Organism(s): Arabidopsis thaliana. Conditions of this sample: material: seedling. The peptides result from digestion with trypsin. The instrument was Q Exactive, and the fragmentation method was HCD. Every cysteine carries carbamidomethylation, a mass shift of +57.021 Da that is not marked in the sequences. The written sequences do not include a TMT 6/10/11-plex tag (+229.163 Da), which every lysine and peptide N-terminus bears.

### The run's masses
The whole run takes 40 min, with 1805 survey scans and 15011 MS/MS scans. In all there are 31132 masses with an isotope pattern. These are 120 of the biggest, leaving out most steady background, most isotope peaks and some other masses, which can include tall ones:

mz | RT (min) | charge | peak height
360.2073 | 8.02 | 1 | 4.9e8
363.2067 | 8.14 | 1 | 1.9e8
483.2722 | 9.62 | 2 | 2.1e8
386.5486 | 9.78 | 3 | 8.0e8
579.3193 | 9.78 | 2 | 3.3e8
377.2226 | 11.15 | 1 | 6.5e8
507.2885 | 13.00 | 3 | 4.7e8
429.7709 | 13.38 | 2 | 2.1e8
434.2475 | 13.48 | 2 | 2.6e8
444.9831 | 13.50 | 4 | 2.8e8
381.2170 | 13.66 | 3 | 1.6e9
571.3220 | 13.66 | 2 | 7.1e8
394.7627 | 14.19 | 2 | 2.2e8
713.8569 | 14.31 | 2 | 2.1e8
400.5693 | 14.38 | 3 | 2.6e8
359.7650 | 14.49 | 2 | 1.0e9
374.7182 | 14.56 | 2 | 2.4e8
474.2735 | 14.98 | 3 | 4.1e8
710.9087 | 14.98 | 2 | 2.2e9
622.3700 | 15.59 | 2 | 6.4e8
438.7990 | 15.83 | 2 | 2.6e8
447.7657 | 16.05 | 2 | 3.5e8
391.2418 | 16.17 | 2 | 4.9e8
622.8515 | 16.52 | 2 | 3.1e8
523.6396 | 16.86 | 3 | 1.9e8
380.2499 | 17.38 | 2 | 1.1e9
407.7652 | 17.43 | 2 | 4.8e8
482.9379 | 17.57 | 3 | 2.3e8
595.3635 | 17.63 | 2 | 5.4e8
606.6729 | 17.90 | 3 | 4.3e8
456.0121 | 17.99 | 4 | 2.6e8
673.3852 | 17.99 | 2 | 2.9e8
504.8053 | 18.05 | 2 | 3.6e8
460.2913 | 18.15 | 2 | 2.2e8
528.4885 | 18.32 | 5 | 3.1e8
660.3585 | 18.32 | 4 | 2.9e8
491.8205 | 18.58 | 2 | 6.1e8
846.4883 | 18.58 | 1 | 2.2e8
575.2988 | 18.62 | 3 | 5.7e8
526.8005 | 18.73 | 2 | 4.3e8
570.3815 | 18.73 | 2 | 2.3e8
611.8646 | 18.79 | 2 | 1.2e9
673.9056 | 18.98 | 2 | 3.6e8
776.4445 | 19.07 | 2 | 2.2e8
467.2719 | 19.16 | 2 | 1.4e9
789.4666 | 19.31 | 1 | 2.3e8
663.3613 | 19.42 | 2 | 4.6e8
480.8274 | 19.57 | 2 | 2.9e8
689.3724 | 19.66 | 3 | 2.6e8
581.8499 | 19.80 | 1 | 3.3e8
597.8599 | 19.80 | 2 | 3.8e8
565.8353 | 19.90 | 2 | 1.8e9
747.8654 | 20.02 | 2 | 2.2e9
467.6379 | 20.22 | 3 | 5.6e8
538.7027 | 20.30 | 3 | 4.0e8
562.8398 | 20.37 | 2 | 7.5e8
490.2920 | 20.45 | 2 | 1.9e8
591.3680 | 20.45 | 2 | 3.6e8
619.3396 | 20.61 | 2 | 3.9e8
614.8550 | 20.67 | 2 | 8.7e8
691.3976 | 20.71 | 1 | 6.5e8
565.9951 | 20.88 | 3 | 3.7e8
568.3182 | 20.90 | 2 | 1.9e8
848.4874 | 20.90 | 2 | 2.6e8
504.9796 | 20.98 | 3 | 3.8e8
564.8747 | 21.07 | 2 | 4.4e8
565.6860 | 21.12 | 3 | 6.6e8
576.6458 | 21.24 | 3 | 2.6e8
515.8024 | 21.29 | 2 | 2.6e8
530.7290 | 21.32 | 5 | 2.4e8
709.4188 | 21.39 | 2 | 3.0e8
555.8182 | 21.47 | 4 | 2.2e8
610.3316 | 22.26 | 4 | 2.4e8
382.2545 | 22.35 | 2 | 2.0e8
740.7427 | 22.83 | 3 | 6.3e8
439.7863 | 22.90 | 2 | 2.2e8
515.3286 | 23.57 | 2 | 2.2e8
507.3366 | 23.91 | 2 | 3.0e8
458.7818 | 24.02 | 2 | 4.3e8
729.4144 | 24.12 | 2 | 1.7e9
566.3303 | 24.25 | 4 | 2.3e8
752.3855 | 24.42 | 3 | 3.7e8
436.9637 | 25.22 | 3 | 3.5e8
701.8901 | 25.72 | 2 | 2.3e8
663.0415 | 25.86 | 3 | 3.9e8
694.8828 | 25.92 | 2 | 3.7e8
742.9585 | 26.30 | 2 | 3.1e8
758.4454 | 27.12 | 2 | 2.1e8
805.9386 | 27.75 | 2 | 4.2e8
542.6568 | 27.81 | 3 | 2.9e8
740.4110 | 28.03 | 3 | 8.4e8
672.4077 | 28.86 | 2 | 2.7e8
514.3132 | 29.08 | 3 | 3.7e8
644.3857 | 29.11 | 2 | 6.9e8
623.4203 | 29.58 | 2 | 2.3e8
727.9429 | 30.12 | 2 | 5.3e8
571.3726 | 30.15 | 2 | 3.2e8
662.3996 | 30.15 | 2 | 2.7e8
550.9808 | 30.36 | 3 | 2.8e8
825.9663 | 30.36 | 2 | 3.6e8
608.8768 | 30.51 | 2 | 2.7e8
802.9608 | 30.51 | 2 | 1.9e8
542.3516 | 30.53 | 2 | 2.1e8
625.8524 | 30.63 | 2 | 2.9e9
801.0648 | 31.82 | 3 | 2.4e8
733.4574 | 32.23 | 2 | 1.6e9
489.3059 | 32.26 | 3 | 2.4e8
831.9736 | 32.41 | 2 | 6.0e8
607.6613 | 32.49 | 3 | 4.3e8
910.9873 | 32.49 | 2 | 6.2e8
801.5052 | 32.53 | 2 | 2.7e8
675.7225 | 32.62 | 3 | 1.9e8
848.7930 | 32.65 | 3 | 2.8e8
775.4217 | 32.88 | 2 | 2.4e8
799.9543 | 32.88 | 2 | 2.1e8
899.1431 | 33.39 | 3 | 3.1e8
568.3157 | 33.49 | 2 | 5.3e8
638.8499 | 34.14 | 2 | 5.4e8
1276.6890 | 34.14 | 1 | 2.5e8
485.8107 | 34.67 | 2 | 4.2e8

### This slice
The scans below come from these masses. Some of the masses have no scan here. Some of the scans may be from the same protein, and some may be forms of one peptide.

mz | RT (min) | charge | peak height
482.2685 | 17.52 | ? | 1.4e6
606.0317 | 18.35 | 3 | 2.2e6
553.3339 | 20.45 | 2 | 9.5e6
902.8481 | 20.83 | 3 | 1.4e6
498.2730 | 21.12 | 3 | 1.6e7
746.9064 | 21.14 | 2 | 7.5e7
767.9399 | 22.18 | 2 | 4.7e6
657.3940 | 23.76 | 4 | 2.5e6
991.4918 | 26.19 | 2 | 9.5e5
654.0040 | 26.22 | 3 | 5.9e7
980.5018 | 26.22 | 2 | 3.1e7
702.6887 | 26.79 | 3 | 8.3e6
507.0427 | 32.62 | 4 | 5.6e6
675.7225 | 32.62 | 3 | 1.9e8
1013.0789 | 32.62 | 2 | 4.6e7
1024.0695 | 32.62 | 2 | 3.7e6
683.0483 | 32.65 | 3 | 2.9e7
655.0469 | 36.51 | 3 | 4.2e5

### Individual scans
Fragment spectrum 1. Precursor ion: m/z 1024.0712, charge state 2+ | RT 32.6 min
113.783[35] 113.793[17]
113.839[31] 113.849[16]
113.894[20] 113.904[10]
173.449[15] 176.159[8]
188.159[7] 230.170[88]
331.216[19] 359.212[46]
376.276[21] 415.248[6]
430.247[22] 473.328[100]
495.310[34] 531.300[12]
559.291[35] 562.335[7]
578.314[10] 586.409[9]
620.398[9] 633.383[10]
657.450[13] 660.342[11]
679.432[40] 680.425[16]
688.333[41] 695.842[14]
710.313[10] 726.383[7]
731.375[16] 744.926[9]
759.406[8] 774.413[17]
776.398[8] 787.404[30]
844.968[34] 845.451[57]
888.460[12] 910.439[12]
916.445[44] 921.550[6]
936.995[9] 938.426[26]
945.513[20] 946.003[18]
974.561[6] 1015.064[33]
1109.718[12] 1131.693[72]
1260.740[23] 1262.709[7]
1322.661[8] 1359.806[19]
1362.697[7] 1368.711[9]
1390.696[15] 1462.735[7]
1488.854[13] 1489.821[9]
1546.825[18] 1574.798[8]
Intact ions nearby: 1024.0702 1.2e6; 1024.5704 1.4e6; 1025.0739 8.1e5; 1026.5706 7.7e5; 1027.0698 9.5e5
Fragment matches: {"y1 +K": 376.276, "y2 +P": 473.328, "y3 +L": 586.409, "y4 +A": 657.450, "y6 +LE(+21.98)": 921.550, "y8 +PI": 1131.693, "y9 +E": 1260.740, "y10 +V": 1359.806, "y11 +E": 1488.854, "y11^2": 744.926, "y13^2 +AE": 844.968, "b1 +E": 359.212, "b2 +A": 430.247, "b3 +E": 559.291, "b4 +E": 688.333, "b5 +V": 787.404, "b6 +E": 916.445, "b10": 1390.696, "b12 +AL": 1574.798, "a1": 331.216, "a3": 531.300, "a4": 660.342, "a5": 759.406, "a10": 1362.697, "a12": 1546.825, "precursor-H2O^2": 1015.064, "tag ion": 230.170}
Peptide call: EAEEVEPILEALPK and a sodium ion in place of a proton (+21.982 Da), position not fixed by the fragments, probability 90%
Source protein: Chloroplast stem-loop binding protein of 41 kDa b, chloroplastic (CSP41B, Q9SA52)

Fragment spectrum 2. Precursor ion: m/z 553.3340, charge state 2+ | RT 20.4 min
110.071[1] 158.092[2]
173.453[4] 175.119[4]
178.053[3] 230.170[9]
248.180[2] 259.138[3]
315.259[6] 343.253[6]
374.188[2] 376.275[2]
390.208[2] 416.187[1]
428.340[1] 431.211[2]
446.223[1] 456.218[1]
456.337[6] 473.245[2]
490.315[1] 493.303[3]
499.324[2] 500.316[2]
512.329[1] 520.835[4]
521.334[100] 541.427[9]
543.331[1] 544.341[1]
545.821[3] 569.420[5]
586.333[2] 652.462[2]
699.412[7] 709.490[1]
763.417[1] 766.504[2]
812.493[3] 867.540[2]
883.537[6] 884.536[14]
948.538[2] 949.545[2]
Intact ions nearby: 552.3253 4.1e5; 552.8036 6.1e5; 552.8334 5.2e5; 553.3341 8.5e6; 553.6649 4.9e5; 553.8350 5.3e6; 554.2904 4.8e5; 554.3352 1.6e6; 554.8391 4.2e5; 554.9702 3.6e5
Fragment matches: {"y1 +R": 175.119, "y4 +GGT": 390.208, "y7 +LIM(+15.99)": 763.417, "b1 +I": 343.253, "b2 +L": 456.337, "b3 +I": 569.420, "y1-NH3": 158.092, "y2-NH3": 259.138, "y5-CH4SO": 473.245, "y6-CH4SO": 586.333, "y7-CH4SO": 699.412, "b4-CH4SO": 652.462, "b6-CH4SO": 766.504, "b6-H2O": 812.493, "a1": 315.259, "a2": 428.340, "a3": 541.427, "precursor-CH4SO^2": 521.334, "tag ion": 230.170}
Peptide call: ILIM(+15.99)GGTR, probability 99%
Source protein: Chloroplast stem-loop binding protein of 41 kDa b, chloroplastic (CSP41B, Q9SA52)

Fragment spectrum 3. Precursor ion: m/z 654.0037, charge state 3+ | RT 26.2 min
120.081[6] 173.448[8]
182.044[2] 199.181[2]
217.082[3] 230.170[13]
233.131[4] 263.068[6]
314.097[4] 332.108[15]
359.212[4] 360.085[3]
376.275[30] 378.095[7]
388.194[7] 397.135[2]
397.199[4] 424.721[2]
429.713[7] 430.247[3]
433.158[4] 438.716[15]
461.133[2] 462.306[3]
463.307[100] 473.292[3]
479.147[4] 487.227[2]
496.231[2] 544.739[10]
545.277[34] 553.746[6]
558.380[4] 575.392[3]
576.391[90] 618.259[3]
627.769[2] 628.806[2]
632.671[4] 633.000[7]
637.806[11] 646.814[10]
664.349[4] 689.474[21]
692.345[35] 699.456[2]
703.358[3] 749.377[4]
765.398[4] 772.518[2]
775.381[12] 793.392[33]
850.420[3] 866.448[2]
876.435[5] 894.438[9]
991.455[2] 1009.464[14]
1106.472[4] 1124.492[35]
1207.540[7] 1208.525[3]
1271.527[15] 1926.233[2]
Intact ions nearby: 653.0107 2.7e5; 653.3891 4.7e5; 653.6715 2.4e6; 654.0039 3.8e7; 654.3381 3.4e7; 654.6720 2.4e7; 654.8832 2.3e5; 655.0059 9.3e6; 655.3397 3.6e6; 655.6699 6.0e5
Fragment matches: {"y1 +K": 376.275, "y2 +S": 463.307, "y3 +L": 576.391, "y4 +I": 689.474, "b1 +E": 359.212, "b2 +A": 430.247, "b3 +D": 545.277, "b4 +F": 692.345, "b5 +T": 793.392, "b6 +T": 894.438, "b7 +D": 1009.464, "b8 +D": 1124.492, "b9 +M(+15.99)": 1271.527, "y3-H2O": 558.380, "b5-H2O": 775.381, "b6-H2O": 876.435, "b7-H2O": 991.455, "b8-H2O": 1106.472, "a4": 664.349, "a5": 765.398, "a6": 866.448, "precursor-CH4SO^3": 632.671, "TD internal": 217.082, "DM(+15.99) internal": 263.068, "TDD-H2O internal": 314.097, "TDD internal": 332.108, "DDM(+15.99) internal": 378.095, "TTDD internal": 433.158, "TDDM(+15.99) internal": 479.147, "immonium F": 120.081, "tag ion": 230.170}
Peptide call: EADFTTDDM(+15.99)ILSK, probability 99%
Source protein: Chloroplast stem-loop binding protein of 41 kDa b, chloroplastic (CSP41B, Q9SA52)

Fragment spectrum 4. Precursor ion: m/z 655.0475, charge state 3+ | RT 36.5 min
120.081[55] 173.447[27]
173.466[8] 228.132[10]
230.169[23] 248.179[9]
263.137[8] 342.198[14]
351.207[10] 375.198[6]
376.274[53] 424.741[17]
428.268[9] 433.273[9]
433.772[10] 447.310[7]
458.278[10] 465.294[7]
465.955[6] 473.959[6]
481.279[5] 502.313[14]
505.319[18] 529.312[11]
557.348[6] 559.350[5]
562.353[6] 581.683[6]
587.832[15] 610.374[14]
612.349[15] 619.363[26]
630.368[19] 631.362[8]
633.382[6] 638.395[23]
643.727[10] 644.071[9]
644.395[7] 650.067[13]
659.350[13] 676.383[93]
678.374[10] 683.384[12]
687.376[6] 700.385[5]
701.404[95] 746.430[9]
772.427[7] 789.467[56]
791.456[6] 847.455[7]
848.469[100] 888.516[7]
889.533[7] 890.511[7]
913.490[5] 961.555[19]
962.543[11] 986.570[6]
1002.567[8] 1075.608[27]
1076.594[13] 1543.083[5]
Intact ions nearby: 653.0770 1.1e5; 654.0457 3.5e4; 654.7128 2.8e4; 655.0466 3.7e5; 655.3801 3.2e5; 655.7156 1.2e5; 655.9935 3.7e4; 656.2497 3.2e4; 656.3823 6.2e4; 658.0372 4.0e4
Fragment matches: {"y1 +K": 376.274, "y2 +E": 505.319, "y3 +N": 619.363, "y4 +G": 676.383, "y5 +L": 789.467, "y7 +NV": 1002.567, "b2 +DL": 458.278, "b3 +A": 529.312, "b4 +T": 630.368, "b5 +A": 701.404, "b6 +F": 848.469, "b7 +L": 961.555, "b8 +N": 1075.608, "y4-NH3": 659.350, "y5-NH3": 772.427, "b4-H2O": 612.349, "b5-H2O": 683.384, "immonium F": 120.081, "tag ion": 230.169}
Peptide call: DLATAFLNVLGNEK, probability 99%
Source protein: Chloroplast stem-loop binding protein of 41 kDa b, chloroplastic (CSP41B, Q9SA52)

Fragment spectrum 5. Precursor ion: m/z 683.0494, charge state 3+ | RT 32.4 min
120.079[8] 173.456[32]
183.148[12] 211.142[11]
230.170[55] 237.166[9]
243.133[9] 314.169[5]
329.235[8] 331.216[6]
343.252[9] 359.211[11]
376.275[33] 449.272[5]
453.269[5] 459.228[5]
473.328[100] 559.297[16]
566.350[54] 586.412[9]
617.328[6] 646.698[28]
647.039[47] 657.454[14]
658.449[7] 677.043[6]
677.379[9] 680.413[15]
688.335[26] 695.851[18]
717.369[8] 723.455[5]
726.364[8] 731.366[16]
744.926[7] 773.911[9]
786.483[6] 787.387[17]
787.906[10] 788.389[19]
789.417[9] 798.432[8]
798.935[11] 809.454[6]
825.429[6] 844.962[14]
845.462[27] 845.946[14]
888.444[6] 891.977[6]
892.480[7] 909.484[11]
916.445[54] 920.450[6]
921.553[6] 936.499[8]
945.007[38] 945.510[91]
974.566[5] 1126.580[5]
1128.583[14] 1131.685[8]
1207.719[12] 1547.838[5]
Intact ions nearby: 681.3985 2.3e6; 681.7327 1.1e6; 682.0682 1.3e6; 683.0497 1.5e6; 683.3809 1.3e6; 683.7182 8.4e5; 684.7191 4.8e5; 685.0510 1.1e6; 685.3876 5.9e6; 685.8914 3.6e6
Same neutral mass as scan 1, in a different charge state and at about the same time. Shared peaks include that scan's y1, y2, y3, y4, y6, y8, y11^2 and y13^2.
Fragment matches: {"y1 +K": 376.275, "y2 +P": 473.328, "y2^2": 237.166, "y3 +L": 586.412, "y4 +A": 657.454, "y4^2": 329.235, "y6 +LE(+21.98)": 921.553, "y8 +PI": 1131.685, "y8^2": 566.350, "y10^2 +VE": 680.413, "y11^2 +E": 744.926, "y12^2 +E": 809.454, "y13^2 +A": 844.962, "b1 +E": 359.211, "b3 +AE": 559.297, "b4 +E": 688.335, "b6 +VE": 916.445, "b8 +PI": 1126.580, "a1": 331.216, "a6": 888.444, "precursor-H2O^3": 677.043, "precursor-NH3^3": 677.379, "EPIL internal": 453.269, "tag ion": 230.170, "y13^2 M+1": 845.462}
Peptide call: EAEEVEPILEALPK and a sodium ion in place of a proton (+21.982 Da), position not fixed by the fragments, probability 90%
Source protein: Chloroplast stem-loop binding protein of 41 kDa b, chloroplastic (CSP41B, Q9SA52)

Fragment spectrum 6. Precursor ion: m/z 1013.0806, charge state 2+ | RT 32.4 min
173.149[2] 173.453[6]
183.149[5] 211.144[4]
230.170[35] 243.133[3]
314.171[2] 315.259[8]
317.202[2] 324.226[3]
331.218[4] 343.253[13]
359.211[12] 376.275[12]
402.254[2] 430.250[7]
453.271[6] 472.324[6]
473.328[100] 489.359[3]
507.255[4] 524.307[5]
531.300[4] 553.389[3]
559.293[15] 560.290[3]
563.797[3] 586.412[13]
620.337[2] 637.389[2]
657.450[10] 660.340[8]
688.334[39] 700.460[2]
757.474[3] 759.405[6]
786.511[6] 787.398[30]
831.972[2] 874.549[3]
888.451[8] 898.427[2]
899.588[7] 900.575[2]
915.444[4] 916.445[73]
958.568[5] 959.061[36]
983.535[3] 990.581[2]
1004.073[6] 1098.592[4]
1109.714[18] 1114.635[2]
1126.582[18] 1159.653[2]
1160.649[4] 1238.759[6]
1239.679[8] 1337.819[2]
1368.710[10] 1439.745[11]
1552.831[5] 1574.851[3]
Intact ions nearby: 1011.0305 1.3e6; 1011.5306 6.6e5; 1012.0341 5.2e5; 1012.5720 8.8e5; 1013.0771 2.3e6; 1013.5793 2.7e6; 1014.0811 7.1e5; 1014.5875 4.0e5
Relative to scan 5, the neutral mass is about 21.98 Da lighter. Shared peaks include scan 5's b3, b4, b6, b8, y1, y2, y3 and y4. Shifted by that mass: scan 5's y8 to 1109.714.
Fragment matches: {"y1 +K": 376.275, "y2 +P": 473.328, "y3 +L": 586.412, "y4 +A": 657.450, "y8": 1109.714, "y9 +E": 1238.759, "y10 +V": 1337.819, "b1 +E": 359.211, "b2 +A": 430.250, "b3 +E": 559.293, "b4 +E": 688.334, "b5 +V": 787.398, "b6 +E": 916.445, "b8 +PI": 1126.582, "b10 +LE": 1368.710, "b11 +A": 1439.745, "b12 +L": 1552.831, "b6-H2O": 898.427, "a1": 331.218, "a2": 402.254, "a3": 531.300, "a4": 660.340, "a5": 759.405, "a6": 888.451, "a8": 1098.592, "precursor-H2O^2": 1004.073, "PI-CO internal": 183.149, "PI internal": 211.144, "LE internal": 243.133, "LEA internal": 314.171, "PIL internal": 324.226, "EPIL internal": 453.271, "PILEA internal": 524.307, "PILEAL internal": 637.389, "tag ion": 230.170}
Peptide call: EAEEVEPILEALPK, probability 99%
Source protein: Chloroplast stem-loop binding protein of 41 kDa b, chloroplastic (CSP41B, Q9SA52)

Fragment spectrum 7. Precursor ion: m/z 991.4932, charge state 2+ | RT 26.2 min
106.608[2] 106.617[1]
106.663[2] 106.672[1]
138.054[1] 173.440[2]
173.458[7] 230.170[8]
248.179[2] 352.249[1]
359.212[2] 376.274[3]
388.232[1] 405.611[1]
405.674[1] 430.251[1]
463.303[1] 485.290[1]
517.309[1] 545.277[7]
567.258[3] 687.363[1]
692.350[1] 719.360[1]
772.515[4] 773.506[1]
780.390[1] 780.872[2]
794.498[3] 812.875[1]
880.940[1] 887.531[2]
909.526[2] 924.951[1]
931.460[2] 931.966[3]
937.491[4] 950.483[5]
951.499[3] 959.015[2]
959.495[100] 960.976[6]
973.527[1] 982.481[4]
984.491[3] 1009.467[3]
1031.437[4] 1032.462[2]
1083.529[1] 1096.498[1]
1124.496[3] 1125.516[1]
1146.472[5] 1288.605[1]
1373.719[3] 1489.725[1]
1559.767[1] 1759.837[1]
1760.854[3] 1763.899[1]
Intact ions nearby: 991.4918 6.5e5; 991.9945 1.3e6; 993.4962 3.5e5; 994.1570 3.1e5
Fragment matches: {"y1 +K": 376.274, "y2 +S": 463.303, "y6": 973.527, "y10^2": 719.360, "b1 +E": 359.212, "b2 +A": 430.251, "b3 +D": 545.277, "b4 +F": 692.350, "b7 +TTD": 1009.467, "b8 +D(+21.98)": 1146.472, "y5-CH4SO": 772.515, "y6-CH4SO": 909.526, "y10-CH4SO": 1373.719, "y10-CH4SO^2": 687.363, "y12-CH4SO": 1559.767, "precursor-CH4SO^2": 959.495, "precursor-H2O^2": 982.481, "tag ion": 230.170}
Peptide call: EADFTTDDM(+15.99)ILSK plus a sodium ion in place of a proton (+21.982 Da), site not determined, probability 40%
Source protein: Chloroplast stem-loop binding protein of 41 kDa b, chloroplastic (CSP41B, Q9SA52), if the peptide is right

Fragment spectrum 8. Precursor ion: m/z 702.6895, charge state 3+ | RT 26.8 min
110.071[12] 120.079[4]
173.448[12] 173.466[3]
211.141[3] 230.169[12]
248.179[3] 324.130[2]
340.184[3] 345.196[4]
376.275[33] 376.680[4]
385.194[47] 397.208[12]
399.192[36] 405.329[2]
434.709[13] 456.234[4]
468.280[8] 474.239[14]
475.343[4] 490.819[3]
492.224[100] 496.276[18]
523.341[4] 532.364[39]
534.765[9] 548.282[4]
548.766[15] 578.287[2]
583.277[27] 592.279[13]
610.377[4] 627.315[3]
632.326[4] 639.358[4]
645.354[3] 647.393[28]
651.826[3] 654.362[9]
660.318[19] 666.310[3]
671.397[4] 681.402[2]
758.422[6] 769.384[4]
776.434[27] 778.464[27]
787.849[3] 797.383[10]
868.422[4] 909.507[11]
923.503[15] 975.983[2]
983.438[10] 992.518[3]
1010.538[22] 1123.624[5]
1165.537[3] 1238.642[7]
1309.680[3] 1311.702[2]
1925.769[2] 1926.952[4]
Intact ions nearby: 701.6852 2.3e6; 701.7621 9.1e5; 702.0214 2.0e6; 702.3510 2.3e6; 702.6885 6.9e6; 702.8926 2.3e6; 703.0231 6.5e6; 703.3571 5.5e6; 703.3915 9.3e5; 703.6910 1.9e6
Fragment matches: {"y1 +K": 376.275, "y2 +V": 475.343, "y3 +G": 532.364, "y4 +D": 647.393, "y5 +E": 776.434, "y6 +F": 923.503, "y7 +S": 1010.538, "y8 +L": 1123.624, "y9 +D": 1238.642, "y10 +A": 1309.680, "b1 +D": 345.196, "b2 +E": 474.239, "b3 +W": 660.318, "b4 +H": 797.383, "b4^2": 399.192, "b5 +A": 868.422, "b5^2": 434.709, "b6 +D": 983.438, "b6^2": 492.224, "b7^2 +L": 548.766, "b8^2 +S": 592.279, "b11^2 +FED": 787.849, "y5-H2O": 758.422, "y7-H2O": 992.518, "b2-H2O": 456.234, "b8-H2O": 1165.537, "b8-H2O^2": 583.277, "a3": 632.326, "a4": 769.384, "HAD internal": 324.130, "immonium H": 110.071, "immonium F": 120.079, "tag ion": 230.169}
Peptide call: DEWHADLSFEDGVK, probability 99%
Source protein: Proteasome subunit beta type-4 (PBG1, Q7DLR9)

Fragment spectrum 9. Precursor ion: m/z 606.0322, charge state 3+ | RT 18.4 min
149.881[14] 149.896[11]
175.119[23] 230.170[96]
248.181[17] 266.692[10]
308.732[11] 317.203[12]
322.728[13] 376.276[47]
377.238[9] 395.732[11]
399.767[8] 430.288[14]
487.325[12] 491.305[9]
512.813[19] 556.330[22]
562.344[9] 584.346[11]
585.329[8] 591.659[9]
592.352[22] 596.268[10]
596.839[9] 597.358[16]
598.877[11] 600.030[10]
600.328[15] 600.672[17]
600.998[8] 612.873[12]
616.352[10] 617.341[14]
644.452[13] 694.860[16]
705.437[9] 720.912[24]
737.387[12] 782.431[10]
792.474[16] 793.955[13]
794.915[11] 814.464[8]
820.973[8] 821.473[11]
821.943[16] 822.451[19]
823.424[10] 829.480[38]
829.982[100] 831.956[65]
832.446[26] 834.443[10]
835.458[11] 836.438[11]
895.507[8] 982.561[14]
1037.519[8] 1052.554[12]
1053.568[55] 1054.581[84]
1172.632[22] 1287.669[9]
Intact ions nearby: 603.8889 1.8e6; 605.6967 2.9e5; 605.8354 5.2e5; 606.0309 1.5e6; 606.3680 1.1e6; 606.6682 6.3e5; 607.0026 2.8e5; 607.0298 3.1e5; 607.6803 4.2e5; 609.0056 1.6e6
Fragment matches: {"y1 +K": 376.276, "y2 +D": 491.305, "y3 +T": 592.352, "y4 +L": 705.437, "y5 +S": 792.474, "y9": 1172.632, "b2 +GK": 644.452, "b2^2": 322.728, "b4^2 +PG": 399.767, "b6^2 +PE": 512.813, "b7^2 +S": 556.330, "b8^2 +L": 612.873, "b10^2 +TD": 720.912, "precursor-H2O^3": 600.030, "tag ion": 230.170}
Peptide call: GKPGPESLTDK, probability 99%
Source protein: hypothetical protein (AT9943_LOCUS18461, A0A7G2F653)

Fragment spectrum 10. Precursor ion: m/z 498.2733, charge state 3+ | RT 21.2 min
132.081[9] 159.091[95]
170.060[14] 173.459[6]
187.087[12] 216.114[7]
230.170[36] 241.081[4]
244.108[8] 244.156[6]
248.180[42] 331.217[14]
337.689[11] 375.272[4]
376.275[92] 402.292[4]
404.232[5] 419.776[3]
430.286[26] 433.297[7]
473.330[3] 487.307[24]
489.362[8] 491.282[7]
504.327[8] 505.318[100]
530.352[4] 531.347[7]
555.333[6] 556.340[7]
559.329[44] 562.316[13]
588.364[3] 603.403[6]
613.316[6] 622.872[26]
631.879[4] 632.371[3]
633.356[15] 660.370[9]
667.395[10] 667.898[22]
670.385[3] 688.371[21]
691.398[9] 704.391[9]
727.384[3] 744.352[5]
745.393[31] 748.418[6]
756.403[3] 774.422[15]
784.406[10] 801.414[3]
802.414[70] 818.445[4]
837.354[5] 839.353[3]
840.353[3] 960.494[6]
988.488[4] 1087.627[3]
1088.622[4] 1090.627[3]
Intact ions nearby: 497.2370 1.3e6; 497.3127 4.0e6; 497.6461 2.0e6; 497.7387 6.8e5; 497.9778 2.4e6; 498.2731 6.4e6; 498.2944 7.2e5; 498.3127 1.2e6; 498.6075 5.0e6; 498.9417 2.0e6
Fragment matches: {"y1 +K": 376.275, "y2 +E": 505.318, "y3 +W": 691.398, "y4 +G": 748.418, "b1 +T": 331.217, "b2 +V": 430.286, "b3 +E": 559.329, "b4 +E": 688.371, "b5 +G": 745.393, "b6 +G": 802.414, "b7 +W": 988.488, "y2-H2O": 487.307, "y2-H2O^2": 244.156, "y3-NH3^2": 337.689, "b5-H2O": 727.384, "b6-H2O": 784.406, "a2": 402.292, "a6": 774.422, "a7": 960.494, "GW-CO internal": 216.114, "GW internal": 244.108, "immonium W": 159.091, "tag ion": 230.170}
Peptide call: TVEEGGWEK, probability 99%
Source protein: Thiocyanate methyltransferase 1 (HOL1, Q0WP12)

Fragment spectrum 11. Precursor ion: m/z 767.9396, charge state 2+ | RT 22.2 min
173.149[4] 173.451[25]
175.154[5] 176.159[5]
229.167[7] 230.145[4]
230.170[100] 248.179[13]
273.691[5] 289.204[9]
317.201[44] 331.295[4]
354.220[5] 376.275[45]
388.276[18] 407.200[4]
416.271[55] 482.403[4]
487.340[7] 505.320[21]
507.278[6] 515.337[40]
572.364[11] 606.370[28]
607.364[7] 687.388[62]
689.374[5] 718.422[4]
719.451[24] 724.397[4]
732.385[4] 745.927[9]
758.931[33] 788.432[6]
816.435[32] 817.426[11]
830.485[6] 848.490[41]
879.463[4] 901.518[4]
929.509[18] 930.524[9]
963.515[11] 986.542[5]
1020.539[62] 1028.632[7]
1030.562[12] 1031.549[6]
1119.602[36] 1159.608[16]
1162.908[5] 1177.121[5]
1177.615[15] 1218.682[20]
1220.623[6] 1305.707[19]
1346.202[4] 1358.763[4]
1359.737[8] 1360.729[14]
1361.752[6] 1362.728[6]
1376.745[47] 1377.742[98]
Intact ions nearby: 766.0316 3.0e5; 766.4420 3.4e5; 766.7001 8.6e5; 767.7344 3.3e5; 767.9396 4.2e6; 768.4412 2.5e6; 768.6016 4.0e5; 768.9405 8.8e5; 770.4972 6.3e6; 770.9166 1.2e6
Fragment matches: {"y1 +K": 376.275, "y2 +E": 505.320, "y3 +T": 606.370, "y4 +L": 719.451, "y5 +E": 848.490, "y6 +D": 963.515, "y7 +G": 1020.539, "y8 +V": 1119.602, "y9 +V": 1218.682, "b1 +S": 317.201, "b2 +V": 416.271, "b3 +V": 515.337, "b4 +G": 572.364, "b5 +D": 687.388, "b6 +E": 816.435, "b7 +L": 929.509, "b8 +T": 1030.562, "b9 +E": 1159.608, "y5-H2O": 830.485, "a1": 289.204, "a2": 388.276, "a3": 487.340, "a6": 788.432, "a7": 901.518, "precursor-H2O^2": 758.931, "tag ion": 230.170}
Peptide call: SVVGDELTEK, probability 99%
Source protein: hypothetical protein (AT9943_LOCUS18461, A0A7G2F653)

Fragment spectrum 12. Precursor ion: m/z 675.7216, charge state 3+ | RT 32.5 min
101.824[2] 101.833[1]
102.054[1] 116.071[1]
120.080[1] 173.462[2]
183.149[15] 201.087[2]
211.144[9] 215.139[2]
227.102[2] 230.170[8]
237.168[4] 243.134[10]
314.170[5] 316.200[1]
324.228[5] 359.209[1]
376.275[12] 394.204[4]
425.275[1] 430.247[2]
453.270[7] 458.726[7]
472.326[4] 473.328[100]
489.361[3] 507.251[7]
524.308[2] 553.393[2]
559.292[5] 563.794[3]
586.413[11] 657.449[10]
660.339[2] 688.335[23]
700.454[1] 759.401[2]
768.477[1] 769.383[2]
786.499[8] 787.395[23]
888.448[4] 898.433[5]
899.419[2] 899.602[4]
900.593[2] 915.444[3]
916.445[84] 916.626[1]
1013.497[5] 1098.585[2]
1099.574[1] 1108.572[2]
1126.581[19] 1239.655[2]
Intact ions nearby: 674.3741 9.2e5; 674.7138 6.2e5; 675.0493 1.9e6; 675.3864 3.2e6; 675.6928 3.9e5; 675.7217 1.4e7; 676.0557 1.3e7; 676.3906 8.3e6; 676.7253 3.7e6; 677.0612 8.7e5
The same neutral mass as scan 6, at another charge and at about the same time. Recurring here: scan 6's b4, b5, b6, b8, y1, y2, y3 and y4.
Fragment matches: {"y1 +K": 376.275, "y2 +P": 473.328, "y2^2": 237.168, "y3 +L": 586.413, "y4 +A": 657.449, "y5 +E": 786.499, "b1 +E": 359.209, "b2 +A": 430.247, "b3 +E": 559.292, "b4 +E": 688.335, "b5 +V": 787.395, "b6 +E": 916.445, "b7 +P": 1013.497, "b8 +I": 1126.581, "b9 +L": 1239.655, "y5-H2O": 768.477, "b6-H2O": 898.433, "b8-H2O": 1108.572, "a4": 660.339, "a6": 888.448, "a8": 1098.585, "PI-CO internal": 183.149, "AE internal": 201.087, "PI internal": 211.144, "LE-CO internal": 215.139, "EP internal": 227.102, "LE internal": 243.134, "LEA internal": 314.170, "PIL internal": 324.228, "EPIL internal": 453.270, "PILEA internal": 524.308, "immonium E": 102.054, "tag ion": 230.170}
Peptide call: EAEEVEPILEALPK, probability 99%
Source protein: Chloroplast stem-loop binding protein of 41 kDa b, chloroplastic (CSP41B, Q9SA52)

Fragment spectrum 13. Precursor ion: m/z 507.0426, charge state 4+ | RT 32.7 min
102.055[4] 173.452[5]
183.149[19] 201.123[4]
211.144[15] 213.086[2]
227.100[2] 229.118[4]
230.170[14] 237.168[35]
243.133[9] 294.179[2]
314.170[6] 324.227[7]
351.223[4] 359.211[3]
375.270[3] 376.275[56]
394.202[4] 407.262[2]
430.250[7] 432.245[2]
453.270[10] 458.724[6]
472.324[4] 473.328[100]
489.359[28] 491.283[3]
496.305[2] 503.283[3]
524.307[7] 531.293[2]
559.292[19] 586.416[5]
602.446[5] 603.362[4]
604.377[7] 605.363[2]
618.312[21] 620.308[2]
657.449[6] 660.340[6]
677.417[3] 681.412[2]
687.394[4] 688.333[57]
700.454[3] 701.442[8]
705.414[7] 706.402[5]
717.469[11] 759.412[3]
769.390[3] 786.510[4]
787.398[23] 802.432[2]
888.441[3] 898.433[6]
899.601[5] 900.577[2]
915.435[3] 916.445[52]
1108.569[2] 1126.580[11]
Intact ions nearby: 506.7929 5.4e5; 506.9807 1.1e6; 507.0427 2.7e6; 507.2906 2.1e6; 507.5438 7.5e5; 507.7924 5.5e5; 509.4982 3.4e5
Same neutral mass as scan 12, in a different charge state and at about the same time. Recurring here: that scan's b5, b6, b8, y1, y2, y2^2, y3 and y4.
Fragment matches: {"y1 +K": 376.275, "y2 +P": 473.328, "y2^2": 237.168, "y3 +L": 586.416, "y4 +A": 657.449, "b1 +E": 359.211, "b2 +A": 430.250, "b3 +E": 559.292, "b4 +E": 688.333, "b5 +V": 787.398, "b6 +E": 916.445, "b8 +PI": 1126.580, "b5-H2O": 769.390, "b6-H2O": 898.433, "b8-H2O": 1108.569, "a3": 531.293, "a4": 660.340, "a5": 759.412, "PI-CO internal": 183.149, "EV-CO internal": 201.123, "PI internal": 211.144, "EP internal": 227.100, "EV internal": 229.118, "LE internal": 243.133, "LEA internal": 314.170, "PIL internal": 324.227, "EPIL internal": 453.270, "PILEA internal": 524.307, "immonium E": 102.055, "tag ion": 230.170}
Peptide call: EAEEVEPILEALPK, probability 99%
Source protein: Chloroplast stem-loop binding protein of 41 kDa b, chloroplastic (CSP41B, Q9SA52)

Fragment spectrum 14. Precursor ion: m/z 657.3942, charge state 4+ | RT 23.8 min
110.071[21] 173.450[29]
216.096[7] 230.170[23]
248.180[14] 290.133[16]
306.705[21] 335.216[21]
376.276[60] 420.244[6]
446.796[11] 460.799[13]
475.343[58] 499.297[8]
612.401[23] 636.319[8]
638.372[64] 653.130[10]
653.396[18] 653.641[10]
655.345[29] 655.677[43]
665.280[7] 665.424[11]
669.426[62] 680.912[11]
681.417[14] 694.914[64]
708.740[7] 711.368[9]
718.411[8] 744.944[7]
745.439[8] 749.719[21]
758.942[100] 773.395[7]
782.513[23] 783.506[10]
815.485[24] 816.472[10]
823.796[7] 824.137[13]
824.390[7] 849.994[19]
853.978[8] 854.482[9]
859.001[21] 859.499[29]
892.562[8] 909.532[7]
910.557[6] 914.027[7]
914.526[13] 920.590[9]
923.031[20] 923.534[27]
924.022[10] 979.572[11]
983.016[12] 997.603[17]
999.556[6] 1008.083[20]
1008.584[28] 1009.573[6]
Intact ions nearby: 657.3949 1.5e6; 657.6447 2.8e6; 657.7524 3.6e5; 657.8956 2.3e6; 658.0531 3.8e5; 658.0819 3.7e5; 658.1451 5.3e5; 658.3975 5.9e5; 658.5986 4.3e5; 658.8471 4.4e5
Fragment matches: {"y1 +K": 376.276, "y2 +V": 475.343, "y3 +H": 612.401, "y3^2": 306.705, "y4 +G": 669.426, "y4^2": 335.216, "y5 +L": 782.513, "y7 +SQ": 997.603, "y17^2": 1008.584, "b7": 920.590, "b7^2": 460.799, "b11^2": 638.372, "b12^2 +I": 694.914, "b13^2 +Q": 758.942, "b14^2 +I": 815.485, "b15^2 +S": 859.001, "b16^2 +Q": 923.031, "b17^2 +L": 979.572, "b18^2 +G": 1008.083, "b15-H2O^2": 849.994, "b16-H2O^2": 914.027, "SQ internal": 216.096, "immonium H": 110.071, "tag ion": 230.170, "b15^2 M+1": 859.499, "b16-H2O^2 M+1": 914.526, "b16^2 M+1": 923.534}
Peptide call: AGRPIPVPNSGIQISQLGHVK, probability 99%
Source protein: Chloroplast stem-loop binding protein of 41 kDa b, chloroplastic (CSP41B, Q9SA52)

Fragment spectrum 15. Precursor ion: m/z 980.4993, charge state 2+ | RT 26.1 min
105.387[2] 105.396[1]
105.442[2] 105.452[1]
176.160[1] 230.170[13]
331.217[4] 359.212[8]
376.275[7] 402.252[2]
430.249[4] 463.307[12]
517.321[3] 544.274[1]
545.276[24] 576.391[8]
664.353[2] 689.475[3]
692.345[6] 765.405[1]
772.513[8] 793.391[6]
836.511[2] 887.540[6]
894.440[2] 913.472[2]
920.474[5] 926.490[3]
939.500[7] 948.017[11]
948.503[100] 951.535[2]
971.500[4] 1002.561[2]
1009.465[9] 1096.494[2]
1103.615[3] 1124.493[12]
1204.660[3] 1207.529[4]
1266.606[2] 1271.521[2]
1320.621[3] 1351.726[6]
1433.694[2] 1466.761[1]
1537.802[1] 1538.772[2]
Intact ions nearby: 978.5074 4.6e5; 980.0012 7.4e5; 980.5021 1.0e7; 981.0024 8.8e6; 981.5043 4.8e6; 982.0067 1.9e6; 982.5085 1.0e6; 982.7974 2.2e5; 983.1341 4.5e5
The same neutral mass as scan 3, in a different charge state and at about the same time. The peaks in common include scan 3's b6, b7, b8, b9, y1, y2, y3 and y4.
Fragment matches: {"y1 +K": 376.275, "y2 +S": 463.307, "y3 +L": 576.391, "y4 +I": 689.475, "y5 +M(+15.99)": 836.511, "y6 +D": 951.535, "b1 +E": 359.212, "b2 +A": 430.249, "b3 +D": 545.276, "b4 +F": 692.345, "b5 +T": 793.391, "b6 +T": 894.440, "b7 +D": 1009.465, "b8 +D": 1124.493, "b9 +M(+15.99)": 1271.521, "y5-CH4SO": 772.513, "y6-CH4SO": 887.540, "y7-CH4SO": 1002.561, "y8-CH4SO": 1103.615, "y9-CH4SO": 1204.660, "y10-CH4SO": 1351.726, "y11-CH4SO": 1466.761, "b9-CH4SO": 1207.529, "b10-CH4SO": 1320.621, "b11-CH4SO": 1433.694, "a1": 331.217, "a2": 402.252, "a4": 664.353, "a8": 1096.494, "precursor-CH4SO^2": 948.503, "precursor-H2O^2": 971.500, "tag ion": 230.170}
Peptide call: EADFTTDDM(+15.99)ILSK, probability 99%
Source protein: Chloroplast stem-loop binding protein of 41 kDa b, chloroplastic (CSP41B, Q9SA52)

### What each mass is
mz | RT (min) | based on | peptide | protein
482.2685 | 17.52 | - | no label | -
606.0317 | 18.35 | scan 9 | GKPGPESLTDK | hypothetical protein (A0A7G2F653)
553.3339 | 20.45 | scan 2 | ILIM(+15.99)GGTR | CSP41B
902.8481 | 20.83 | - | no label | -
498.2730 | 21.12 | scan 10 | TVEEGGWEK | HOL1
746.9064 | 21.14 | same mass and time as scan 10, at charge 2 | TVEEGGWEK | HOL1
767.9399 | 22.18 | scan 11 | SVVGDELTEK | hypothetical protein (A0A7G2F653)
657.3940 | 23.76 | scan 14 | AGRPIPVPNSGIQISQLGHVK | CSP41B
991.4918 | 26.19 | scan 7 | EADFTTDDM(+15.99)ILSK + a sodium ion in place of a proton (+21.982 Da) (site open) (only a guess) | CSP41B, if the peptide is right
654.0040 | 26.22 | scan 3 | EADFTTDDM(+15.99)ILSK | CSP41B
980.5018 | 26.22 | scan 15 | EADFTTDDM(+15.99)ILSK | CSP41B
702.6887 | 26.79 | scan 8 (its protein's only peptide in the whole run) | DEWHADLSFEDGVK | PBG1 (rests on one peptide)
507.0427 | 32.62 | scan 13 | EAEEVEPILEALPK | CSP41B
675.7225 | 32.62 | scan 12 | EAEEVEPILEALPK | CSP41B
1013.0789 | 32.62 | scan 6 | EAEEVEPILEALPK | CSP41B
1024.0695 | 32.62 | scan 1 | EAEEVEPILEALPK + a sodium ion in place of a proton (+21.982 Da) (site open) | CSP41B
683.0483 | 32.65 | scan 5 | EAEEVEPILEALPK with a sodium ion in place of a proton (+21.982 Da); the site is not settled | CSP41B
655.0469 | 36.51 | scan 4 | DLATAFLNVLGNEK | CSP41B

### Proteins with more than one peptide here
- Scans 1, 2, 3, 4, 5, 6, 12, 13, 14 and 15: 5 peptides of Chloroplast stem-loop binding protein of 41 kDa b, chloroplastic (CSP41B, Q9SA52). These scans cover residues 56-63, 141-154, 231-265 and 361-373 of its 378 residues. Scan 7 may belong here too.
- Scans 9 and 11: 2 peptides of hypothetical protein (AT9943_LOCUS18461, A0A7G2F653). These scans cover residues 807-817 and 924-933 of its 1016 residues.